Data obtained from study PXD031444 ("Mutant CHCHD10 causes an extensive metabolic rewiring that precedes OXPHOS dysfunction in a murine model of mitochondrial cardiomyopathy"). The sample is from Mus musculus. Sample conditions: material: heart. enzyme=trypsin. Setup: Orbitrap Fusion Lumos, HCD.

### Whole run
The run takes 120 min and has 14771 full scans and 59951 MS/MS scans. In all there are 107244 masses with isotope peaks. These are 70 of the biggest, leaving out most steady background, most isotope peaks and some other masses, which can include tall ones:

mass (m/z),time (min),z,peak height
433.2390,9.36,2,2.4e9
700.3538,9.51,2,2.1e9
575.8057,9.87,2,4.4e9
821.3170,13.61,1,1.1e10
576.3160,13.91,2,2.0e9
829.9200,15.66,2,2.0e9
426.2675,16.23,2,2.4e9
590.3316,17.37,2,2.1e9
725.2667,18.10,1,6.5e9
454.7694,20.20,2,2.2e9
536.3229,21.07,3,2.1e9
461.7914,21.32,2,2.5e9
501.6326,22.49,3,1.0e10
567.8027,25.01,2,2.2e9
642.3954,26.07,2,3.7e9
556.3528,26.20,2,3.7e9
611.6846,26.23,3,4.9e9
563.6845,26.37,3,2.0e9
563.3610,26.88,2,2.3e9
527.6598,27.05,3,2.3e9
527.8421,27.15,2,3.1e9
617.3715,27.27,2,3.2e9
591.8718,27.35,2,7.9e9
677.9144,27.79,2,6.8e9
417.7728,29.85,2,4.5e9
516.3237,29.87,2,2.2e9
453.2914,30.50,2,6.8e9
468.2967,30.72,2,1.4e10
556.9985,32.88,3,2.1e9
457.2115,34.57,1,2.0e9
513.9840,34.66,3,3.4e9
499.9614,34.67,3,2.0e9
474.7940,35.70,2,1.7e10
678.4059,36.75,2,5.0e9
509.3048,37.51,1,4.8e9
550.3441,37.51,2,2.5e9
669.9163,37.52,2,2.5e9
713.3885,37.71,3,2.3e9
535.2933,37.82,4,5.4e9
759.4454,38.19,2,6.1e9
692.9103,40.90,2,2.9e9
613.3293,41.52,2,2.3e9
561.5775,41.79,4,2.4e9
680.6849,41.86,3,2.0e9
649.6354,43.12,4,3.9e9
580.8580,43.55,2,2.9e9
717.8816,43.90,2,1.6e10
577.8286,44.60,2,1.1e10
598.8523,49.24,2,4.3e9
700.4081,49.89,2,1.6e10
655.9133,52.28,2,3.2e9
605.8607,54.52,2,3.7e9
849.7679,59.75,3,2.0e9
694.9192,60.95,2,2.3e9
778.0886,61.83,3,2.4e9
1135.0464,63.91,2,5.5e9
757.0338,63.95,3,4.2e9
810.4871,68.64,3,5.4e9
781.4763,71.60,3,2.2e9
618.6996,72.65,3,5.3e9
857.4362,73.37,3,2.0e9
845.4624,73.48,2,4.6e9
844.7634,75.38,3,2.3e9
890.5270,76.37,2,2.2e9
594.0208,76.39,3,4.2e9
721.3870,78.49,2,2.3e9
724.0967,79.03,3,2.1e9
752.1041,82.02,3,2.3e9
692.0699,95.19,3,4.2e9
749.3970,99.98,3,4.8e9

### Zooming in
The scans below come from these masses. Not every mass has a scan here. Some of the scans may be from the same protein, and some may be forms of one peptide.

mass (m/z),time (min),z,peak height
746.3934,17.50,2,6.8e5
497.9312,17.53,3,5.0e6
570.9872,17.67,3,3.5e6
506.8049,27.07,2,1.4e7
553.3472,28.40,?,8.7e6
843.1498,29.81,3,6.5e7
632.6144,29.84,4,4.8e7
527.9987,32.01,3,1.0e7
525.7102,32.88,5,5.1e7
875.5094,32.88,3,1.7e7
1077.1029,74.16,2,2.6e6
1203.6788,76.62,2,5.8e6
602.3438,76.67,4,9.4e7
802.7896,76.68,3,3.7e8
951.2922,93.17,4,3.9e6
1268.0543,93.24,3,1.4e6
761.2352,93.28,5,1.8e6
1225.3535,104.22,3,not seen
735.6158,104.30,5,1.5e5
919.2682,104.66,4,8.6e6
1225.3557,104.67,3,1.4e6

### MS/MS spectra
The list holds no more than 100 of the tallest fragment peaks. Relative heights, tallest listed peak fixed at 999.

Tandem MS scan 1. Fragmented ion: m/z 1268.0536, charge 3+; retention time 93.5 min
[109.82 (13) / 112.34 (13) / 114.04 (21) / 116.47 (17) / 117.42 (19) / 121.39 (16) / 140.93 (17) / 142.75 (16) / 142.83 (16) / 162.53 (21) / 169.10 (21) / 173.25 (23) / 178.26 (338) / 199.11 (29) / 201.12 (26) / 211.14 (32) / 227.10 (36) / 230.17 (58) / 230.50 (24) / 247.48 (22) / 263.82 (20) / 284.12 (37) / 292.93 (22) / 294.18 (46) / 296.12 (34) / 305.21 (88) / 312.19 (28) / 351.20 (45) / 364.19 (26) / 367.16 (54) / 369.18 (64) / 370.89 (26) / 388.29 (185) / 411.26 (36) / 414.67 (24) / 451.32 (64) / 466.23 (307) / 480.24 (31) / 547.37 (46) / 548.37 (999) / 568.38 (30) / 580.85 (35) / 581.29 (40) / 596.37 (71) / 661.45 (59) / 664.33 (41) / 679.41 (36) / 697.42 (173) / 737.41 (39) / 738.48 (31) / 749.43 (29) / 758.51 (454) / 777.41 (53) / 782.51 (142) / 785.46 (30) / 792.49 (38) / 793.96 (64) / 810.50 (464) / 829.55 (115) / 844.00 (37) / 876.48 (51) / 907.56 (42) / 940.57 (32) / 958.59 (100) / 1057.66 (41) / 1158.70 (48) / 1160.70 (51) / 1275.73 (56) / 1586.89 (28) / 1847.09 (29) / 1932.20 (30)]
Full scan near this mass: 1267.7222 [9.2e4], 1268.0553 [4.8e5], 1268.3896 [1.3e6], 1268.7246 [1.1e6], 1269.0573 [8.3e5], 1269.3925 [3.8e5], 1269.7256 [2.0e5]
Proposed peptides:
* K(+304.21)YTLPPGVDPTLVSSSLSPEGTLTVEAPLPK(+304.21) (0.90)
* (+304.21)-KYTLPPGVDPTLVSSSLSPEGTLTVEAPLPK(+304.21) (0.05)
The doubt is over which residue is modified.
From: Heat shock protein beta-1 (Hspb1, P14602)
Ions assigned, taking the likeliest candidate: 548.37 [y2] | 810.50 [b4] | 758.51 [y4] | 466.23 [int PPGVD] | 697.42 [b3] | 782.51 [a4] | 829.55 [y5] | 958.59 [y6] | 305.21 [intact tag] | 596.37 [b2] | 369.18 [int PGVD] | 451.32 [y1] | 793.96 [b12(2+)] | 661.45 [y3] | 1275.73 [b9] | 1160.70 [b8] | 1158.70 [y8] | 294.18 [int TLP-H2O] | 351.20 [int PPGV] | 907.56 [b5] | 1057.66 [y7] | 737.41 [b11(2+)] | 792.49 [b4-H2O] | 284.12 [int PEG] | 679.41 [b3-H2O] | 411.26 [int PTLV] | 227.10 [int PE] | 580.85 [b8(2+)] | 211.14 [int LP] | 940.57 [y6-H2O] | 568.38 [a2] | 199.11 [int PT] | 312.19 [int TLP] | 201.12 [int SL] | 169.10 [int AP]

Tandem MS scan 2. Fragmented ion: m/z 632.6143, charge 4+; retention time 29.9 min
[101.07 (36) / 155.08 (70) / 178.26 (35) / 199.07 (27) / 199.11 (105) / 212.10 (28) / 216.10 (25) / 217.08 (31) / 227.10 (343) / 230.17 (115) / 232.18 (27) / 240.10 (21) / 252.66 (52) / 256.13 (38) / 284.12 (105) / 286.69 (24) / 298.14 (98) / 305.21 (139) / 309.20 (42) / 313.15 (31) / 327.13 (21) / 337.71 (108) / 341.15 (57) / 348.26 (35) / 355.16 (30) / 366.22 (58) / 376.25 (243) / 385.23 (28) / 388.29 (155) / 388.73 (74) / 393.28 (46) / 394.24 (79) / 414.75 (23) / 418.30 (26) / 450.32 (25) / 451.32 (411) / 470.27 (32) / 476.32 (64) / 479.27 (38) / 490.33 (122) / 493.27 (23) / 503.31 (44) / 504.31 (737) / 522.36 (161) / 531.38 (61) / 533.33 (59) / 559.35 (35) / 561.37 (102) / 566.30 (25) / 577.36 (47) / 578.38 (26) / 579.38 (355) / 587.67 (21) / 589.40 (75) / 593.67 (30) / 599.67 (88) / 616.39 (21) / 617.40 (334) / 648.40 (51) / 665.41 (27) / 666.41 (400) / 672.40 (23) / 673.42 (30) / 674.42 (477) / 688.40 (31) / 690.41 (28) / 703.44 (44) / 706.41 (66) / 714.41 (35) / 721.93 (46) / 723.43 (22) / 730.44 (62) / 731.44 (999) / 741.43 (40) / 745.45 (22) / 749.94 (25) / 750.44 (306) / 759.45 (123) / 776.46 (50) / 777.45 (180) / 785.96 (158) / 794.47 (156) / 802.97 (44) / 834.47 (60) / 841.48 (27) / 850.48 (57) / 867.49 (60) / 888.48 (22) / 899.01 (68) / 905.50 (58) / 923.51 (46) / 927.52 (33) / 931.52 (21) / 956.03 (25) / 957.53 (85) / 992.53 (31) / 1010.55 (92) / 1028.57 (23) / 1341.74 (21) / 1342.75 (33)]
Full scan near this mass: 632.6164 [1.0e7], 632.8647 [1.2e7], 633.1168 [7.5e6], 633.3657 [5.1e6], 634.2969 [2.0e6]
Proposed peptides:
* (+304.21)-AQIGGPEAGK(+304.21)SEQSGAK(+304.21) (0.99)
From: Heat shock protein beta-1 (Hspb1, P14602)
Ions assigned: 731.44 [b5] | 504.31 [b2] | 674.42 [b4] | 451.32 [y1] | 666.41 [y4] | 579.38 [y3] | 227.10 [int PE] | 617.40 [b3] | 750.44 [y9(2+)] | 376.25 [b1] | 777.45 [y5-NH3] | 522.36 [y2] | 785.96 [y10(2+)] | 794.47 [y5] | 305.21 [intact tag] | 759.45 [b10(2+)] | 490.33 [int GK(+304.21)] | 199.11 [int PE-CO] | 284.12 [int GPE] | 561.37 [y3-H2O] | 298.14 [int PEA] | 1010.55 [y7] | 599.67 [y12(3+)] | 957.53 [b7] | 589.40 [a3] | 388.73 [y5-H2O(2+)] | 155.08 [int GP] | 899.01 [y12(2+)] | 706.41 [int GK(+304.21)SE] | 476.32 [a2] | 867.49 [b12(2+)] | 905.50 [y6-H2O] | 850.48 [y11(2+)] | 341.15 [int GGPE] | 648.40 [y4-H2O] | 776.46 [y5-H2O] | 577.36 [int GK(+304.21)S] | 721.93 [y8(2+)] | 923.51 [y6] | 802.97 [b11(2+)] | 703.44 [a5] | 741.43 [y9-H2O(2+)] | 101.07 [immonium Q] | 714.41 [b5-NH3] | 348.26 [a1] | 559.35 [int GK(+304.21)S-H2O] | 927.52 [y13(2+)] | 992.53 [y7-H2O] | 217.08 [int SE] | 355.16 [int GPEA] | 690.41 [int EAGK(+304.21)] | 212.10 [int GGP] | 199.07 [int SE-H2O] | 841.48 [y11-H2O(2+)] | 216.10 [int QS] | 956.03 [y14(2+)] | 1028.57 [b8] | 931.52 [b13(2+)]

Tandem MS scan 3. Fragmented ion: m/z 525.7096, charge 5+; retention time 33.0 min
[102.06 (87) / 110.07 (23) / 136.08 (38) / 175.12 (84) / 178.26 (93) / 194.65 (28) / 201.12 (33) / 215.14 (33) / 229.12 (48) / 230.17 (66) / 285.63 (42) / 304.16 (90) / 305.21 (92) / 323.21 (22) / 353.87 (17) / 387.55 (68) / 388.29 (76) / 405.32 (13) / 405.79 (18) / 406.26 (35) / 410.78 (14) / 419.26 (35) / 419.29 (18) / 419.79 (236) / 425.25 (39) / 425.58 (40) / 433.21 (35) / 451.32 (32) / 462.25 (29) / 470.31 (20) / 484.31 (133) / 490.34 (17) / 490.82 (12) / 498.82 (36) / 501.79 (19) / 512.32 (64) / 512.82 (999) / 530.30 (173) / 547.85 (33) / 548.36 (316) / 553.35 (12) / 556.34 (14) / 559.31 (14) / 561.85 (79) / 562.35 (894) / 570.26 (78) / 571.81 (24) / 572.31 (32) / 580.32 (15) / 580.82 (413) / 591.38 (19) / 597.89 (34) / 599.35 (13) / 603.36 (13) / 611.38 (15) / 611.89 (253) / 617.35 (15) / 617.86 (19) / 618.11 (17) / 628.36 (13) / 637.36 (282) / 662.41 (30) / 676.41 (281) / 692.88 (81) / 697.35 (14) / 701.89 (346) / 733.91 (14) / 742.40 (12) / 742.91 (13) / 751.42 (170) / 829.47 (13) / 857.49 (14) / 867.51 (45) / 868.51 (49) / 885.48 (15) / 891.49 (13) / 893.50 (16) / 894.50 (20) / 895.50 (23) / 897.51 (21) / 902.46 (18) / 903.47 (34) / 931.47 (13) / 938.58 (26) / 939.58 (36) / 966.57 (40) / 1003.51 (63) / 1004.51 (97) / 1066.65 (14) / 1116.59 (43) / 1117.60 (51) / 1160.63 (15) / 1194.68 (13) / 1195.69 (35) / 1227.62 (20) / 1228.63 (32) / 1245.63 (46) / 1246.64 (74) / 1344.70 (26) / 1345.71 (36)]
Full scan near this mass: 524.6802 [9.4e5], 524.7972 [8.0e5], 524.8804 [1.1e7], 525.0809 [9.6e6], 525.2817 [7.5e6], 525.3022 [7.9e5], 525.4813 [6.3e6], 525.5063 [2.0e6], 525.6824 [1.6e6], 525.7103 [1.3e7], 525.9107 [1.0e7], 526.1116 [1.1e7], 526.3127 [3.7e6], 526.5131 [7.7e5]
Proposed peptides:
* (+304.21)-TK(+304.21)EGVVEITGK(+304.21)HEER (0.99)
From: Heat shock protein beta-1 (Hspb1, P14602)
Ions assigned: 512.82 [b4(2+)] | 562.35 [b5(2+)] | 580.82 [y7(2+)] | 701.89 [y9(2+)] | 637.36 [y8(2+)] | 676.41 [b7(2+)] | 611.89 [b6(2+)] | 419.79 [b2(2+)] | 530.30 [y6(2+)] | 751.42 [y10(2+)] | 484.31 [b3(2+)] | 305.21 [intact tag] | 304.16 [y2] | 102.06 [immonium E] | 175.12 [y1] | 692.88 [y9-H2O(2+)] | 570.26 [y4] | 387.55 [y7(3+)] | 229.12 [int VE] | 285.63 [y4(2+)] | 425.58 [y8(3+)+i] | 425.25 [y8(3+)] | 433.21 [y3] | 406.26 [b1] | 201.12 [int VE-CO] | 215.14 [int IT] | 572.31 [y7-NH3(2+)] | 571.81 [y7-H2O(2+)] | 110.07 [immonium H] | 501.79 [y5(2+)] | 591.38 [int TGK(+304.21)] | 353.87 [y6(3+)] | 1160.63 [y7] | 885.48 [y13-NH3(2+)] | 410.78 [b2-H2O(2+)] | 742.91 [y10-NH3(2+)] | 829.47 [y12(2+)] | 628.36 [y8-H2O(2+)] | 553.35 [b5-H2O(2+)]

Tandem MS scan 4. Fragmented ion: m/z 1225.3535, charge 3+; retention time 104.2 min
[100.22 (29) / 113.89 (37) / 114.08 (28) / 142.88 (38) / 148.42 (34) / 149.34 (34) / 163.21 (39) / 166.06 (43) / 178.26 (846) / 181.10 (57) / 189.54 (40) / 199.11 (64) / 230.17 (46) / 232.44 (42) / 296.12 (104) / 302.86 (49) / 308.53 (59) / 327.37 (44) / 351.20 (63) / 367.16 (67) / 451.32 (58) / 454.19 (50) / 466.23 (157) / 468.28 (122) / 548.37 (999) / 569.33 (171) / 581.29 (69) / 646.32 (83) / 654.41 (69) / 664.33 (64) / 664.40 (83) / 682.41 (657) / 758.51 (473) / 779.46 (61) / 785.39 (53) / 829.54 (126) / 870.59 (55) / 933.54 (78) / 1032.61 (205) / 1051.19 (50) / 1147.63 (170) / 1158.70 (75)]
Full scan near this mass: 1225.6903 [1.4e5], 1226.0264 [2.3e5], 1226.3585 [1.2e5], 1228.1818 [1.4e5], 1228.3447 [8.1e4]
Relative to scan 1, this peptide measures about 128.10 Da lighter. Recurring here: that scan's y1, y2, y4, y5 and y8. Moved by the same mass: scan 1's b2 to 468.28 (b1 here), b3 to 569.33 (b2 here), b4 to 682.41 (b3 here), b5 to 779.46 (b4 here), b8 to 1032.61 (b7 here).
Proposed peptides:
* (+304.21)-YTLPPGVDPTLVSSSLSPEGTLTVEAPLPK(+304.21) (0.90)
From: Heat shock protein beta-1 (Hspb1, P14602)
Ions assigned: 548.37 [y2] | 682.41 [b3] | 758.51 [y4] | 1032.61 [b7] | 569.33 [b2] | 1147.63 [b8] | 466.23 [int PPGVD] | 829.54 [y5] | 468.28 [b1] | 664.40 [b3-H2O] | 933.54 [b6] | 1158.70 [y8] | 654.41 [a3] | 199.11 [int PT] | 351.20 [int PPGV] | 779.46 [b4] | 451.32 [y1] | 181.10 [int PT-H2O]

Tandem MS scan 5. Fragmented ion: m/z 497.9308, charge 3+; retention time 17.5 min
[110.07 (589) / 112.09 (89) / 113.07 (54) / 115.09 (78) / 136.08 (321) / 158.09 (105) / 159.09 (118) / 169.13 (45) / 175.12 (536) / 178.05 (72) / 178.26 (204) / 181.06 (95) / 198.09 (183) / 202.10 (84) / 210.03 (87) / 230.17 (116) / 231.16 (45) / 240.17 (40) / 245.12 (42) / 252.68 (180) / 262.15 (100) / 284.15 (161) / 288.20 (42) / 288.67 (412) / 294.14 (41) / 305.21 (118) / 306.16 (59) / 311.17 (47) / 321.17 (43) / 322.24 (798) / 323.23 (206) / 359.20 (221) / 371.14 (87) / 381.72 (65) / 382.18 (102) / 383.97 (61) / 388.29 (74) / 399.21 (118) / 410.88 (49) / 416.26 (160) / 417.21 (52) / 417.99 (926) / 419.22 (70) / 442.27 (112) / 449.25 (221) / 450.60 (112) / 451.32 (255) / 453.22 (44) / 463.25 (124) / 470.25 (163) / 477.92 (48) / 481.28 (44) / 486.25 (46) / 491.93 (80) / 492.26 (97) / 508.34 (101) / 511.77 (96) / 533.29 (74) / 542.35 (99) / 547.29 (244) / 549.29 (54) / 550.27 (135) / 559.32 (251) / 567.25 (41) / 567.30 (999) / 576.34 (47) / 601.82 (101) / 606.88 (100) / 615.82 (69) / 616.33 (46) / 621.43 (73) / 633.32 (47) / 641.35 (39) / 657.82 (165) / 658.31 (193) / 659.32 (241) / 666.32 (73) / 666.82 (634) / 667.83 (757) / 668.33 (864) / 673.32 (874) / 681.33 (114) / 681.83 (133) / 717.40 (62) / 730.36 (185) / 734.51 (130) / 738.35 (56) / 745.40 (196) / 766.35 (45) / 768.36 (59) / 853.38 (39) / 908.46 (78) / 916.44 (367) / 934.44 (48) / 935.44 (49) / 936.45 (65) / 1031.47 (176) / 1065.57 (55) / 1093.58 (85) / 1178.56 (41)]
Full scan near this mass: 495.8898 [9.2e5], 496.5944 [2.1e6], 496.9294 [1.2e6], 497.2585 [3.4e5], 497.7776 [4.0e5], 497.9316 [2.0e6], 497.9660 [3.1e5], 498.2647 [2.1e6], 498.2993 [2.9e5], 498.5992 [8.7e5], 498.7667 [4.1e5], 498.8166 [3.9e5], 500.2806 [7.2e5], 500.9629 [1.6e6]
Proposed peptides:
* (+304.21)-RDWYPAHSR (0.99)
From: Heat shock protein beta-1 (Hspb1, P14602)
Ions assigned: 567.30 [y5] | 110.07 [immonium H] | 175.12 [y1] | 288.67 [b2(2+)] | 916.44 [y7] | 136.08 [immonium Y] | 559.32 [b2-NH3] | 547.29 [b6(2+)] | 745.40 [b3-NH3] | 730.36 [y6] | 1031.47 [y8] | 470.25 [y4] | 284.15 [y5(2+)] | 550.27 [y5-NH3] | 463.25 [b4(2+)] | 305.21 [intact tag] | 399.21 [y3] | 159.09 [immonium W] | 158.09 [y1-NH3] | 382.18 [y3-NH3] | 262.15 [y2] | 492.26 [precursor-NH3(3+)] | 511.77 [b5(2+)] | 112.09 [immonium R-NH3] | 1093.58 [b6] | 491.93 [precursor-H2O(3+)] | 908.46 [b4-NH3] | 615.82 [b7(2+)] | 381.72 [b3(2+)] | 306.16 [int PAH] | 1065.57 [a6] | 549.29 [y5-H2O] | 576.34 [b2] | 231.16 [b1(2+)] | 453.22 [y4-NH3] | 245.12 [y2-NH3]

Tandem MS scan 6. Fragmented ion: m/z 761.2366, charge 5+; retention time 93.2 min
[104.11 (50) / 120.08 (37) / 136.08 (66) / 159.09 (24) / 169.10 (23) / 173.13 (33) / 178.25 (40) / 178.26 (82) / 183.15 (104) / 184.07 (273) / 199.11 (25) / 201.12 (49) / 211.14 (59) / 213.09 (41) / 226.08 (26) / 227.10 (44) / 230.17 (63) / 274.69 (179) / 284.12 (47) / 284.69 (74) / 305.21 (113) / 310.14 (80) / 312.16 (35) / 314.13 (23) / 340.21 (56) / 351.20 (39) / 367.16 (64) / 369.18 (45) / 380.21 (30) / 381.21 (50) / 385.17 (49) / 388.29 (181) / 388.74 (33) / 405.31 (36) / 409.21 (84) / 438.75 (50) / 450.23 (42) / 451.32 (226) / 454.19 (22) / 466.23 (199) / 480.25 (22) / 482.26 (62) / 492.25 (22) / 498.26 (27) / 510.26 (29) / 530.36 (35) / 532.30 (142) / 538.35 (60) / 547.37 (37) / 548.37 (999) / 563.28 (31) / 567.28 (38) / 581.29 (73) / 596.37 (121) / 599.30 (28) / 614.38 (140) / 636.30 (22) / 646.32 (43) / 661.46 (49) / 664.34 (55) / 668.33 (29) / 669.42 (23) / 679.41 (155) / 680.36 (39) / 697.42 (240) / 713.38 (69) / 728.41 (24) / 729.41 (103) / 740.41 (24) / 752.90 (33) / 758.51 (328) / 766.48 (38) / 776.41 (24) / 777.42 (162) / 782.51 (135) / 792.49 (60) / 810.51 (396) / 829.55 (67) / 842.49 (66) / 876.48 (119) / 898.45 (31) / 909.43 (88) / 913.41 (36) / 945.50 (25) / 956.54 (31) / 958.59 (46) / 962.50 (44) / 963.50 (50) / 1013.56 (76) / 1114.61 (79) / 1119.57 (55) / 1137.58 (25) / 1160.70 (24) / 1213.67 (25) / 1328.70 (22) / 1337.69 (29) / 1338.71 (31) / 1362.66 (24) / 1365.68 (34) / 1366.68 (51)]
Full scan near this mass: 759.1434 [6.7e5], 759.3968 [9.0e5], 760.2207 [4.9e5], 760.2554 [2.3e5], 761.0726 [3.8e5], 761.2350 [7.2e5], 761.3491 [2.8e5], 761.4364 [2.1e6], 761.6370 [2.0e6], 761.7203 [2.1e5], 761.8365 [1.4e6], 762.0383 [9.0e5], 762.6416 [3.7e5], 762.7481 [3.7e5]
Same neutral mass as scan 1, in a different charge state and at about the same time. The peaks in common include that scan's b4, b8, y1, y2, y3, y4, y5 and y6.
Proposed peptides:
* K(+304.21)YTLPPGVDPTLVSSSLSPEGTLTVEAPLPK(+304.21) (0.75)
* (+304.21)-KYTLPPGVDPTLVSSSLSPEGTLTVEAPLPK(+304.21) (0.15)
The doubt is over which residue is modified.
From: Heat shock protein beta-1 (Hspb1, P14602)
Ions assigned, taking the likeliest candidate: 548.37 [y2] | 810.51 [b4] | 758.51 [y4] | 697.42 [b3] | 451.32 [y1] | 466.23 [int PPGVD] | 274.69 [y2(2+)] | 679.41 [b3-H2O] | 782.51 [a4] | 596.37 [b2] | 305.21 [intact tag] | 829.55 [y5] | 136.08 [immonium Y] | 792.49 [b4-H2O] | 340.21 [b3-H2O(2+)] | 661.46 [y3] | 385.17 [int PEGT] | 284.12 [int PEG] | 958.59 [y6] | 369.18 [int PGVD] | 351.20 [int PPGV] | 567.28 [int PGVDPT] | 405.31 [a1] | 312.16 [int VDP] | 530.36 [y2-H2O] | 563.28 [int PPGVDP] | 599.30 [int PEGTLT] | 498.26 [int PEGTL] | 1160.70 [b8] | 728.41 [b11-H2O(2+)] | 669.42 [a3] | 314.13 [int DPT]

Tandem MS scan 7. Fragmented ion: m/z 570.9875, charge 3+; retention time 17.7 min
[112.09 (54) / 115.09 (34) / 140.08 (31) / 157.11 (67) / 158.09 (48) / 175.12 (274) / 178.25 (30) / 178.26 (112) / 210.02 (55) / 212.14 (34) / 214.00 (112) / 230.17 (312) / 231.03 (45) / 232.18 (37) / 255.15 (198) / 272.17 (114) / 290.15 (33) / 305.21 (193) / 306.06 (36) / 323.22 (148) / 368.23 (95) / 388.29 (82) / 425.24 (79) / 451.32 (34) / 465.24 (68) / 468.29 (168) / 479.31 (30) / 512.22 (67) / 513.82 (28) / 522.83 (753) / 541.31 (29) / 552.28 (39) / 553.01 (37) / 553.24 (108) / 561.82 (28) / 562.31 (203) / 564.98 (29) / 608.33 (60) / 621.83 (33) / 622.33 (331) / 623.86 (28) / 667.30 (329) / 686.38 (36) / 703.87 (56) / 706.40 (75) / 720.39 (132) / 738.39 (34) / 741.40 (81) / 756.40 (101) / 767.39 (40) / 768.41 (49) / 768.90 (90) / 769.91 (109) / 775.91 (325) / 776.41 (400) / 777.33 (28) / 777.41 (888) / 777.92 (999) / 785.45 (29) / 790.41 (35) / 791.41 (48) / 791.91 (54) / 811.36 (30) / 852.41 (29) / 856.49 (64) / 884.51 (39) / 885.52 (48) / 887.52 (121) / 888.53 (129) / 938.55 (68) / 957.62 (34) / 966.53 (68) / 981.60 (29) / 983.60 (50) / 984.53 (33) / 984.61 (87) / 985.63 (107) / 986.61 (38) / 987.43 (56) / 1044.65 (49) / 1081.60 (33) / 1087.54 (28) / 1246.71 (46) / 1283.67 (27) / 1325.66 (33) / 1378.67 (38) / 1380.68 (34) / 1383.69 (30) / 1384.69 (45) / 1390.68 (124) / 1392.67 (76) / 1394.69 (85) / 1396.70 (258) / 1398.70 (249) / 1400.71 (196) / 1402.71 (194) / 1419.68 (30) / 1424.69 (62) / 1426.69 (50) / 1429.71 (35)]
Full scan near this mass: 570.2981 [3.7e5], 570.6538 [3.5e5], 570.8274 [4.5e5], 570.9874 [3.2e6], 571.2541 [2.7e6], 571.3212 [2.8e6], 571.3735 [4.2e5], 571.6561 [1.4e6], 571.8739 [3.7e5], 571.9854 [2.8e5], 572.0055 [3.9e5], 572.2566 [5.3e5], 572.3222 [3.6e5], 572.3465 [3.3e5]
Proposed peptides:
* (+304.21)-C(+57.02)SDGSK(+304.21)PVPR (0.98)
From: Group XIIA secretory phospholipase A2 (Pla2g12a, Q9EPR2)
Ions assigned: 522.83 [y7(2+)] | 622.33 [b6(2+)] | 667.30 [b3] | 175.12 [y1] | 255.15 [y2-NH3] | 305.21 [intact tag] | 468.29 [y4] | 720.39 [b8(2+)] | 272.17 [y2] | 465.24 [b1] | 157.11 [y1-H2O] | 112.09 [immonium R-NH3] | 1044.65 [y7] | 158.09 [y1-NH3] | 1246.71 [y9] | 552.28 [b2] | 811.36 [b5] | 564.98 [precursor-H2O(3+)] | 623.86 [y9(2+)] | 513.82 [y7-H2O(2+)]

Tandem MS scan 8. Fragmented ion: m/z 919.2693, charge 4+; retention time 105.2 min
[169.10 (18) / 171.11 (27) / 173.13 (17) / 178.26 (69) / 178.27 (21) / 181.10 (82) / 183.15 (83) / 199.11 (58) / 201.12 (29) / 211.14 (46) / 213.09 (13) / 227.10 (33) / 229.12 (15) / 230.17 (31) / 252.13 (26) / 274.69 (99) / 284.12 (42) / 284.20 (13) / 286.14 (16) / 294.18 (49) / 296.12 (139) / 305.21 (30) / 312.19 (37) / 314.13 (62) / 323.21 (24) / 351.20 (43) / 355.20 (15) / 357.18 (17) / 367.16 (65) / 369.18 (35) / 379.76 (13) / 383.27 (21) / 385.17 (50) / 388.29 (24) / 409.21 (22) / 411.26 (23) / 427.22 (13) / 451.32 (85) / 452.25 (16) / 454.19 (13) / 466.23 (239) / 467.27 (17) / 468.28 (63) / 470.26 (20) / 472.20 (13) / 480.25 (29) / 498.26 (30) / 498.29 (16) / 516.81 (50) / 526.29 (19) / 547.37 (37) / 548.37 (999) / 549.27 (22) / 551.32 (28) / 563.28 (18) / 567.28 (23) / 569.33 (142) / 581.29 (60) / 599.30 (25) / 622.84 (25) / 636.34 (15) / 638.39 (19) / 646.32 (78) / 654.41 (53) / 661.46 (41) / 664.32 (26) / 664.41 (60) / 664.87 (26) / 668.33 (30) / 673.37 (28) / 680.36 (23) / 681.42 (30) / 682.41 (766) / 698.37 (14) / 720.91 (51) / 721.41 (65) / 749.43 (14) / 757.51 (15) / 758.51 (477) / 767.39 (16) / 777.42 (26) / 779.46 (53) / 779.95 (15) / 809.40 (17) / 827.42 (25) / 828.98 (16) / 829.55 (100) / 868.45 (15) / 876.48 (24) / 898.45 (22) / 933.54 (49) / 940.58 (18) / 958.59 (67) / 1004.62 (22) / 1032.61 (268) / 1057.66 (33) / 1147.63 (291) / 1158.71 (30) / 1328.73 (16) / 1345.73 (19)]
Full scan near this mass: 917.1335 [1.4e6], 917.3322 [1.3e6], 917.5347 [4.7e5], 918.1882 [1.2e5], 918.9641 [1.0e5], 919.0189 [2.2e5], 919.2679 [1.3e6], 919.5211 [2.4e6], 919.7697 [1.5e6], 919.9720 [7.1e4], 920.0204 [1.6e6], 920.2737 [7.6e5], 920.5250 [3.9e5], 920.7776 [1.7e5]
Same neutral mass as scan 4, at another charge. Recurring here: that scan's b6, b7, b8, y1, y2, y4, y5 and y8.
Proposed peptides:
* (+304.21)-YTLPPGVDPTLVSSSLSPEGTLTVEAPLPK(+304.21) (0.99)
From: Heat shock protein beta-1 (Hspb1, P14602)
Ions assigned: 548.37 [y2] | 682.41 [b3] | 758.51 [y4] | 1147.63 [b8] | 1032.61 [b7] | 466.23 [int PPGVD] | 569.33 [b2] | 296.12 [int DPT-H2O] | 829.55 [y5] | 274.69 [y2(2+)] | 451.32 [y1] | 183.15 [int LP-CO] | 181.10 [int PT-H2O] | 958.59 [y6] | 468.28 [b1] | 314.13 [int DPT] | 664.41 [b3-H2O] | 199.11 [int PT] | 654.41 [a3] | 779.46 [b4] | 385.17 [int PEGT] | 933.54 [b6] | 294.18 [int TLP-H2O] | 211.14 [int LP] | 351.20 [int PPGV] | 284.12 [int PEG] | 661.46 [y3] | 312.19 [int TLP] | 369.18 [int PGVD] | 227.10 [int PE] | 1057.66 [y7] | 305.21 [intact tag] | 1158.71 [y8] | 498.26 [int PEGTL] | 201.12 [int SL] | 551.32 [b2-H2O] | 171.11 [int PT-CO] | 252.13 [int PPG] | 599.30 [int PEGTLT] | 411.26 [int PTLV] | 567.28 [int PGVDPT] | 1004.62 [a7] | 1345.73 [b10] | 940.58 [y6-H2O] | 169.10 [int AP] | 563.28 [int PPGVDP] | 173.13 [int SL-CO] | 498.29 [int PTLVS] | 779.95 [y12(2+)] | 229.12 [int VE] | 213.09 [int DP] | 379.76 [y4(2+)] | 427.22 [int DPTL]

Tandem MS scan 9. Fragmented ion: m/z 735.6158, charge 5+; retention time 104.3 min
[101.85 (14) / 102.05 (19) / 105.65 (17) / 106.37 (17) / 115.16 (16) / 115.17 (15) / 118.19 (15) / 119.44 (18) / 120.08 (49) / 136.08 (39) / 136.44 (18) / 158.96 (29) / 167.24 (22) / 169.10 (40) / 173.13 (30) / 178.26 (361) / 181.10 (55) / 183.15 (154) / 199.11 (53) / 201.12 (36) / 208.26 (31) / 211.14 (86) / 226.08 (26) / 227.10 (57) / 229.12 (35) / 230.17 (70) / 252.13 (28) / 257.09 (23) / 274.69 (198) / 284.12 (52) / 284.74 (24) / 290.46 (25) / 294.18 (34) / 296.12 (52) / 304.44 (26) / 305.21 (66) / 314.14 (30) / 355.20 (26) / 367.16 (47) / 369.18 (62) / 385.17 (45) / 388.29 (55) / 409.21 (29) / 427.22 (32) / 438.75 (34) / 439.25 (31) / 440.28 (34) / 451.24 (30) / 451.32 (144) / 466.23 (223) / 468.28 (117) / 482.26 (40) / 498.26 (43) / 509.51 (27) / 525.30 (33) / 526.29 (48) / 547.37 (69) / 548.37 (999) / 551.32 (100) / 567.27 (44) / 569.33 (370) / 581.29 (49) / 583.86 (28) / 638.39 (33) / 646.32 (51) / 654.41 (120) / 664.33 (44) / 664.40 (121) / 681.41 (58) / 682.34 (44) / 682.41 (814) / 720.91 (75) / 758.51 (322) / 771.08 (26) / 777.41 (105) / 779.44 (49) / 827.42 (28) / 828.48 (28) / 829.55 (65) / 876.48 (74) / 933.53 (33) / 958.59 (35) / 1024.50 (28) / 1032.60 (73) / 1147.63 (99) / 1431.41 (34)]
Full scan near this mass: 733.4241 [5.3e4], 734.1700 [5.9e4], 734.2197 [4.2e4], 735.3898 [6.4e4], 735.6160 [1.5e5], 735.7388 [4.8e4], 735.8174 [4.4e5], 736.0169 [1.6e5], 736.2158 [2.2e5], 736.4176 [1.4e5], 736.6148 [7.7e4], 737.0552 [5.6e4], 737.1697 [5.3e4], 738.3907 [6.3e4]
The same neutral mass as scan 4, at another charge and at about the same time. The peaks in common include that scan's b3, b6, b7, b8, y1, y2, y4 and y5.
Proposed peptides:
* (+304.21)-YTLPPGVDPTLVSSSLSPEGTLTVEAPLPK(+304.21) (0.90)
From: Heat shock protein beta-1 (Hspb1, P14602)
Ions assigned: 548.37 [y2] | 682.41 [b3] | 569.33 [b2] | 758.51 [y4] | 466.23 [int PPGVD] | 274.69 [y2(2+)] | 183.15 [int LP-CO] | 451.32 [y1] | 664.40 [b3-H2O] | 654.41 [a3] | 468.28 [b1] | 551.32 [b2-H2O] | 1147.63 [b8] | 211.14 [int LP] | 1032.60 [b7] | 305.21 [intact tag] | 829.55 [y5] | 369.18 [int PGVD] | 227.10 [int PE] | 181.10 [int PT-H2O] | 199.11 [int PT] | 296.12 [int DPT-H2O] | 284.12 [int PEG] | 385.17 [int PEGT] | 498.26 [int PEGTL] | 169.10 [int AP] | 136.08 [immonium Y] | 201.12 [int SL] | 229.12 [int VE] | 958.59 [y6] | 440.28 [a1] | 933.53 [b6] | 427.22 [int DPTL] | 314.14 [int DPT] | 173.13 [int SL-CO] | 828.48 [y13(2+)] | 252.13 [int PPG] | 102.05 [immonium E]

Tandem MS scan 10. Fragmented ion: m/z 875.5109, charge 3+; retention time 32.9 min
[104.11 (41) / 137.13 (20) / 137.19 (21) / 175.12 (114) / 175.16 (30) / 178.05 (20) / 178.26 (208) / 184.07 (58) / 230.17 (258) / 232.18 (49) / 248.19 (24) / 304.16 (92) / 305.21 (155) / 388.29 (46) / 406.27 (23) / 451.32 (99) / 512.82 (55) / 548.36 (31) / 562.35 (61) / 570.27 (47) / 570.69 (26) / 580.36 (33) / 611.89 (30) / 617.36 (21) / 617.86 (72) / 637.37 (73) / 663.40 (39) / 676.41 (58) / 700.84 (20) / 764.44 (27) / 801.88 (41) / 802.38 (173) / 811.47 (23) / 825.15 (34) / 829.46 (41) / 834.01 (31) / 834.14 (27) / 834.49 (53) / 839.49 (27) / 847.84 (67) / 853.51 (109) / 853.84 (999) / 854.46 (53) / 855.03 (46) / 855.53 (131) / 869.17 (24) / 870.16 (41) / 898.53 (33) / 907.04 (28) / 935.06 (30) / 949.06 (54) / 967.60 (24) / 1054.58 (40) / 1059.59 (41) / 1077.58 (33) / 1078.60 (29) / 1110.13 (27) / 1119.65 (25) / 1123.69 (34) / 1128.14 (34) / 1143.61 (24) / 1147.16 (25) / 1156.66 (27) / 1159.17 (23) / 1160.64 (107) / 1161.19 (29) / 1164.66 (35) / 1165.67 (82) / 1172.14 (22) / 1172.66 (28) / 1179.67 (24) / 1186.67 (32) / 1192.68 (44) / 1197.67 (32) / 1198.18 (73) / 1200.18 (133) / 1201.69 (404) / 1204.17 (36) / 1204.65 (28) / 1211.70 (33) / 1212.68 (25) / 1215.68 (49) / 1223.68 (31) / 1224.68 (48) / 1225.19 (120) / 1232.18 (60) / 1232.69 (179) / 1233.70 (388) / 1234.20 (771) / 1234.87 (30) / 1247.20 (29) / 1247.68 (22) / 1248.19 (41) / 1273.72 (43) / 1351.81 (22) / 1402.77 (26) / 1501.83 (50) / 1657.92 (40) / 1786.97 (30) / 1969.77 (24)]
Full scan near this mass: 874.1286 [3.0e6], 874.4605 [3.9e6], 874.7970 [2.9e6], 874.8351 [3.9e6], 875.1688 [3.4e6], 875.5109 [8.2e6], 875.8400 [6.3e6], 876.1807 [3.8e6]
The same neutral mass as scan 3, at another charge and at about the same time. Shared peaks include scan 3's b6(2+), b7(2+), y1, y2, y4, y7, y8(2+) and y12(2+).
Proposed peptides:
* (+304.21)-TK(+304.21)EGVVEITGK(+304.21)HEER (0.90)
From: Heat shock protein beta-1 (Hspb1, P14602)
Ions assigned: 305.21 [intact tag] | 175.12 [y1] | 1160.64 [y7] | 304.16 [y2] | 637.37 [y8(2+)] | 562.35 [b5(2+)] | 676.41 [b7(2+)] | 512.82 [b4(2+)] | 1501.83 [y10] | 570.27 [y4] | 1273.72 [y8] | 1059.59 [y6] | 829.46 [y12(2+)] | 1657.92 [y12] | 1123.69 [b5] | 611.89 [b6(2+)] | 1786.97 [y13] | 1161.19 [b13(2+)] | 1110.13 [y14(2+)] | 1402.77 [y9] | 967.60 [b3] | 1143.61 [y7-NH3] | 406.27 [b1] | 1351.81 [b7]

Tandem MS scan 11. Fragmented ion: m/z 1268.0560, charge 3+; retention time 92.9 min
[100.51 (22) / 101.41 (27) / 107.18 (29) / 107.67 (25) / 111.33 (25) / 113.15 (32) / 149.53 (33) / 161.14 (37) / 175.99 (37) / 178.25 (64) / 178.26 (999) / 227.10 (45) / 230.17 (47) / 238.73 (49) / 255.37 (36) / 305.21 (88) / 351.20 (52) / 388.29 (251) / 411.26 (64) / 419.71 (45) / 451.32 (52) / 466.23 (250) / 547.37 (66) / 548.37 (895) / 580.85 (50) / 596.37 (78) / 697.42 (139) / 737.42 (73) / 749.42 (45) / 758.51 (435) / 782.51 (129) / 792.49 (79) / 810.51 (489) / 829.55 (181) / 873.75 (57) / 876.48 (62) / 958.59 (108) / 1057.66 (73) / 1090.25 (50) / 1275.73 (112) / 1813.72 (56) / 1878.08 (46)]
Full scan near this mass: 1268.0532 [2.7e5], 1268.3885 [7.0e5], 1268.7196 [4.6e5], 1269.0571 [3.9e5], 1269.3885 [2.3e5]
Same precursor as scan 1. A modification may sit on another residue here, which would move the fragments between the two sites. Recurring here: scan 1's b9, b11(2+), y1, y2, y4, y5, y6 and y7.
Proposed peptides:
* (+304.21)-KYTLPPGVDPTLVSSSLSPEGTLTVEAPLPK(+304.21) (0.80)
* K(+304.21)YTLPPGVDPTLVSSSLSPEGTLTVEAPLPK(+304.21) (0.05)
The doubt is over which residue is modified.
From: Heat shock protein beta-1 (Hspb1, P14602)
Ions assigned, taking the likeliest candidate: 548.37 [y2] | 810.51 [b4] | 758.51 [y4] | 466.23 [int PPGVD] | 829.55 [y5] | 697.42 [b3] | 782.51 [a4] | 1275.73 [b9] | 958.59 [y6] | 305.21 [intact tag] | 792.49 [b4-H2O] | 596.37 [b2] | 1057.66 [y7] | 737.42 [b11(2+)] | 411.26 [int PTLV] | 451.32 [y1] | 351.20 [int PPGV] | 580.85 [b8(2+)] | 227.10 [int PE]

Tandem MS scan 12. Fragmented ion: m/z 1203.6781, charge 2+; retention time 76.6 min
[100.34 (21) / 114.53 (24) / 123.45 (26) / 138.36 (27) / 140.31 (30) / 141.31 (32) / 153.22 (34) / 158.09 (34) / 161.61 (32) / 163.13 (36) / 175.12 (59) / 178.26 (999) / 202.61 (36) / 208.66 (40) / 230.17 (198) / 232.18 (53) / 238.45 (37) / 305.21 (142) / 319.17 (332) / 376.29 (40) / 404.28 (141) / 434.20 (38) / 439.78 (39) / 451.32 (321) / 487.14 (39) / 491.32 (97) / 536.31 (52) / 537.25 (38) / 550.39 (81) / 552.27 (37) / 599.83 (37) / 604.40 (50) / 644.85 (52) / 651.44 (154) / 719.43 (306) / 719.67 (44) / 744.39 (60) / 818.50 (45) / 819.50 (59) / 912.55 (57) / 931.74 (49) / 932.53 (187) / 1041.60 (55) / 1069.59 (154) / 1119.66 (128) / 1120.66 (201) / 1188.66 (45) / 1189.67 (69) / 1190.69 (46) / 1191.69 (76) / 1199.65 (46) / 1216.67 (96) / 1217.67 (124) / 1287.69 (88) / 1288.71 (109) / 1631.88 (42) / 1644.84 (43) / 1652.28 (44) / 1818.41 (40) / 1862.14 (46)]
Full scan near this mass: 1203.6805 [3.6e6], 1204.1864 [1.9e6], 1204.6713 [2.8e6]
Proposed peptides:
* (+304.21)-VSLDVNHFAPEELTVK(+304.21) (0.99)
From: Heat shock protein beta-1 (Hspb1, P14602)
Ions assigned: 451.32 [y1] | 719.43 [b4] | 932.53 [b6] | 1069.59 [b7] | 651.44 [y3] | 305.21 [intact tag] | 404.28 [b1] | 1119.66 [y7] | 1217.67 [b8+i] | 491.32 [b2] | 1216.67 [b8] | 1287.69 [b9] | 550.39 [y2] | 1041.60 [a7] | 604.40 [b3] | 1199.65 [b8-NH3] | 1190.69 [y8] | 818.50 [b5] | 1188.66 [a8] | 376.29 [a1] | 599.83 [b8-H2O(2+)]

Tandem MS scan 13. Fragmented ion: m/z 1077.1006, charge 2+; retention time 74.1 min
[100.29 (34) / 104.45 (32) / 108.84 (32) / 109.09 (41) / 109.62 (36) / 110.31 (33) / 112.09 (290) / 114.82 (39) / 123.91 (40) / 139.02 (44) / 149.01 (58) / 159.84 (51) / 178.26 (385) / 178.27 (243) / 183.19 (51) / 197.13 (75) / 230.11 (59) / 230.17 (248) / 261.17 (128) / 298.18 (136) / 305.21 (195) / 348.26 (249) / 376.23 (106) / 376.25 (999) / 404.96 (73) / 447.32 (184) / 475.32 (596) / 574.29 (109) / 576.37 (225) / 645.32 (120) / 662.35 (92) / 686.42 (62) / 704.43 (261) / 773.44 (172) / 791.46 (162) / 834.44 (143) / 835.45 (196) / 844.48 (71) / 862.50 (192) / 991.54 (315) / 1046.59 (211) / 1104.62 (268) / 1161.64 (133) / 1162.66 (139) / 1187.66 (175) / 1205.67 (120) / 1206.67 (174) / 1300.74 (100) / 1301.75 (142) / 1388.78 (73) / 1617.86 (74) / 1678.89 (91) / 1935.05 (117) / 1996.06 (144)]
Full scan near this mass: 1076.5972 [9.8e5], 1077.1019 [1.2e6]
Proposed peptides:
* (+304.21)-AVTQSAEITIP(+15.99)VTFEAR (0.35)
From: Heat shock protein beta-1 (Hspb1, P14602), if the peptide is right
Ions assigned: 376.25 [b1] | 475.32 [b2] | 991.54 [b7] | 112.09 [immonium R-NH3] | 1104.62 [b8] | 704.43 [b4] | 348.26 [a1] | 576.37 [b3] | 305.21 [intact tag] | 862.50 [b6] | 447.32 [a2] | 1187.66 [b9-H2O] | 1206.67 [b9+i] | 791.46 [b5] | 1301.75 [b10-H2O+i] | 1162.66 [y10] | 1205.67 [b9] | 1300.74 [b10-H2O] | 1678.89 [y15] | 844.48 [b6-H2O] | 686.42 [b4-H2O] | 230.11 [int TQ]

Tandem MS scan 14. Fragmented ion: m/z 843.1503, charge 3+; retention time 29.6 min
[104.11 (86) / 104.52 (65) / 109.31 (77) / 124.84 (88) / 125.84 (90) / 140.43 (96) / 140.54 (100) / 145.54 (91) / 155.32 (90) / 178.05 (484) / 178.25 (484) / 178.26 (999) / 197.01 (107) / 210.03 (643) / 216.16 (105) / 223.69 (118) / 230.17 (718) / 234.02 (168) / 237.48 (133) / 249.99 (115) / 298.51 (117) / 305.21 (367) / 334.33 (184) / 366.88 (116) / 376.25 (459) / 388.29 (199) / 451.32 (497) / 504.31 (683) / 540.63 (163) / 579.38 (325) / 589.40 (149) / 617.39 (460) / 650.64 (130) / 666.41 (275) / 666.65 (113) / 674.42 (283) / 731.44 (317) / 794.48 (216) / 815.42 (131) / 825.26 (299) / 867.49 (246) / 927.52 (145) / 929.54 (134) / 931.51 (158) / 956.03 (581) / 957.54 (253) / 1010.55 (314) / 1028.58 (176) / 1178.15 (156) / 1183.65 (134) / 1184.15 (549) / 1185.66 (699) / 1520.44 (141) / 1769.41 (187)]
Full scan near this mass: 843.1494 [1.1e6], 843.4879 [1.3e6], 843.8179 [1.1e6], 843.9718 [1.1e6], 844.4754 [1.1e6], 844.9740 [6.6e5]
Same neutral mass as scan 2, in a different charge state and at about the same time. The peaks in common include scan 2's b13(2+), y1, y3, y4, y5, y7, y13(2+) and y14(2+).
Proposed peptides:
* (+304.21)-AQIGGPEAGK(+304.21)SEQSGAK(+304.21) (0.99)
From: Heat shock protein beta-1 (Hspb1, P14602)
Ions assigned: 504.31 [b2] | 956.03 [y14(2+)] | 451.32 [y1] | 617.39 [b3] | 376.25 [b1] | 305.21 [intact tag] | 579.38 [y3] | 731.44 [b5] | 1010.55 [y7] | 674.42 [b4] | 666.41 [y4] | 957.54 [b7] | 867.49 [b12(2+)] | 794.48 [y5] | 1028.58 [b8] | 931.51 [b13(2+)] | 589.40 [a3] | 927.52 [y13(2+)] | 929.54 [a7]

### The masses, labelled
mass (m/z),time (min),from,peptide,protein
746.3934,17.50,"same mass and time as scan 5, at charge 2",(+304.21)-RDWYPAHSR,Hspb1
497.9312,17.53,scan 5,(+304.21)-RDWYPAHSR,Hspb1
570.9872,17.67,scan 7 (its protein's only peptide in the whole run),(+304.21)-C(+57.02)SDGSK(+304.21)PVPR,Pla2g12a (rests on one peptide)
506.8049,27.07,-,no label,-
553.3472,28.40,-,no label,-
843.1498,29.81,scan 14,(+304.21)-AQIGGPEAGK(+304.21)SEQSGAK(+304.21),Hspb1
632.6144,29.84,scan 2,(+304.21)-AQIGGPEAGK(+304.21)SEQSGAK(+304.21),Hspb1
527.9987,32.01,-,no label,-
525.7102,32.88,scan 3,(+304.21)-TK(+304.21)EGVVEITGK(+304.21)HEER,Hspb1
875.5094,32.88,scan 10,(+304.21)-TK(+304.21)EGVVEITGK(+304.21)HEER,Hspb1
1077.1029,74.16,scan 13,(+304.21)-AVTQSAEITIP(+15.99)VTFEAR (only a guess),"Hspb1, if the peptide is right"
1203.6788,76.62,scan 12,(+304.21)-VSLDVNHFAPEELTVK(+304.21),Hspb1
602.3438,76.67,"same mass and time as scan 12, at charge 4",(+304.21)-VSLDVNHFAPEELTVK(+304.21),Hspb1
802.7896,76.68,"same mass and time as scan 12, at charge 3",(+304.21)-VSLDVNHFAPEELTVK(+304.21),Hspb1
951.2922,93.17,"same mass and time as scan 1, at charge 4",K(+304.21)YTLPPGVDPTLVSSSLSPEGTLTVEAPLPK(+304.21) (site uncertain),Hspb1
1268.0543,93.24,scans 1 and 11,K(+304.21)YTLPPGVDPTLVSSSLSPEGTLTVEAPLPK(+304.21) (site uncertain),Hspb1
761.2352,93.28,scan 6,K(+304.21)YTLPPGVDPTLVSSSLSPEGTLTVEAPLPK(+304.21) (site uncertain),Hspb1
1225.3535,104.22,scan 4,(+304.21)-YTLPPGVDPTLVSSSLSPEGTLTVEAPLPK(+304.21),Hspb1
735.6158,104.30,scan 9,(+304.21)-YTLPPGVDPTLVSSSLSPEGTLTVEAPLPK(+304.21),Hspb1
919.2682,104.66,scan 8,(+304.21)-YTLPPGVDPTLVSSSLSPEGTLTVEAPLPK(+304.21),Hspb1
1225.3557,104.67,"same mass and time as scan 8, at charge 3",(+304.21)-YTLPPGVDPTLVSSSLSPEGTLTVEAPLPK(+304.21),Hspb1

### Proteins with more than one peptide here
- Scans 1, 2, 3, 4, 5, 6, 8, 9, 10, 11, 12 and 14: 6 peptides of Heat shock protein beta-1 (Hspb1, P14602). These scans cover residues 20-28, 101-131, 145-175 and 193-209 of its 209 residues. Scan 13 may belong here too.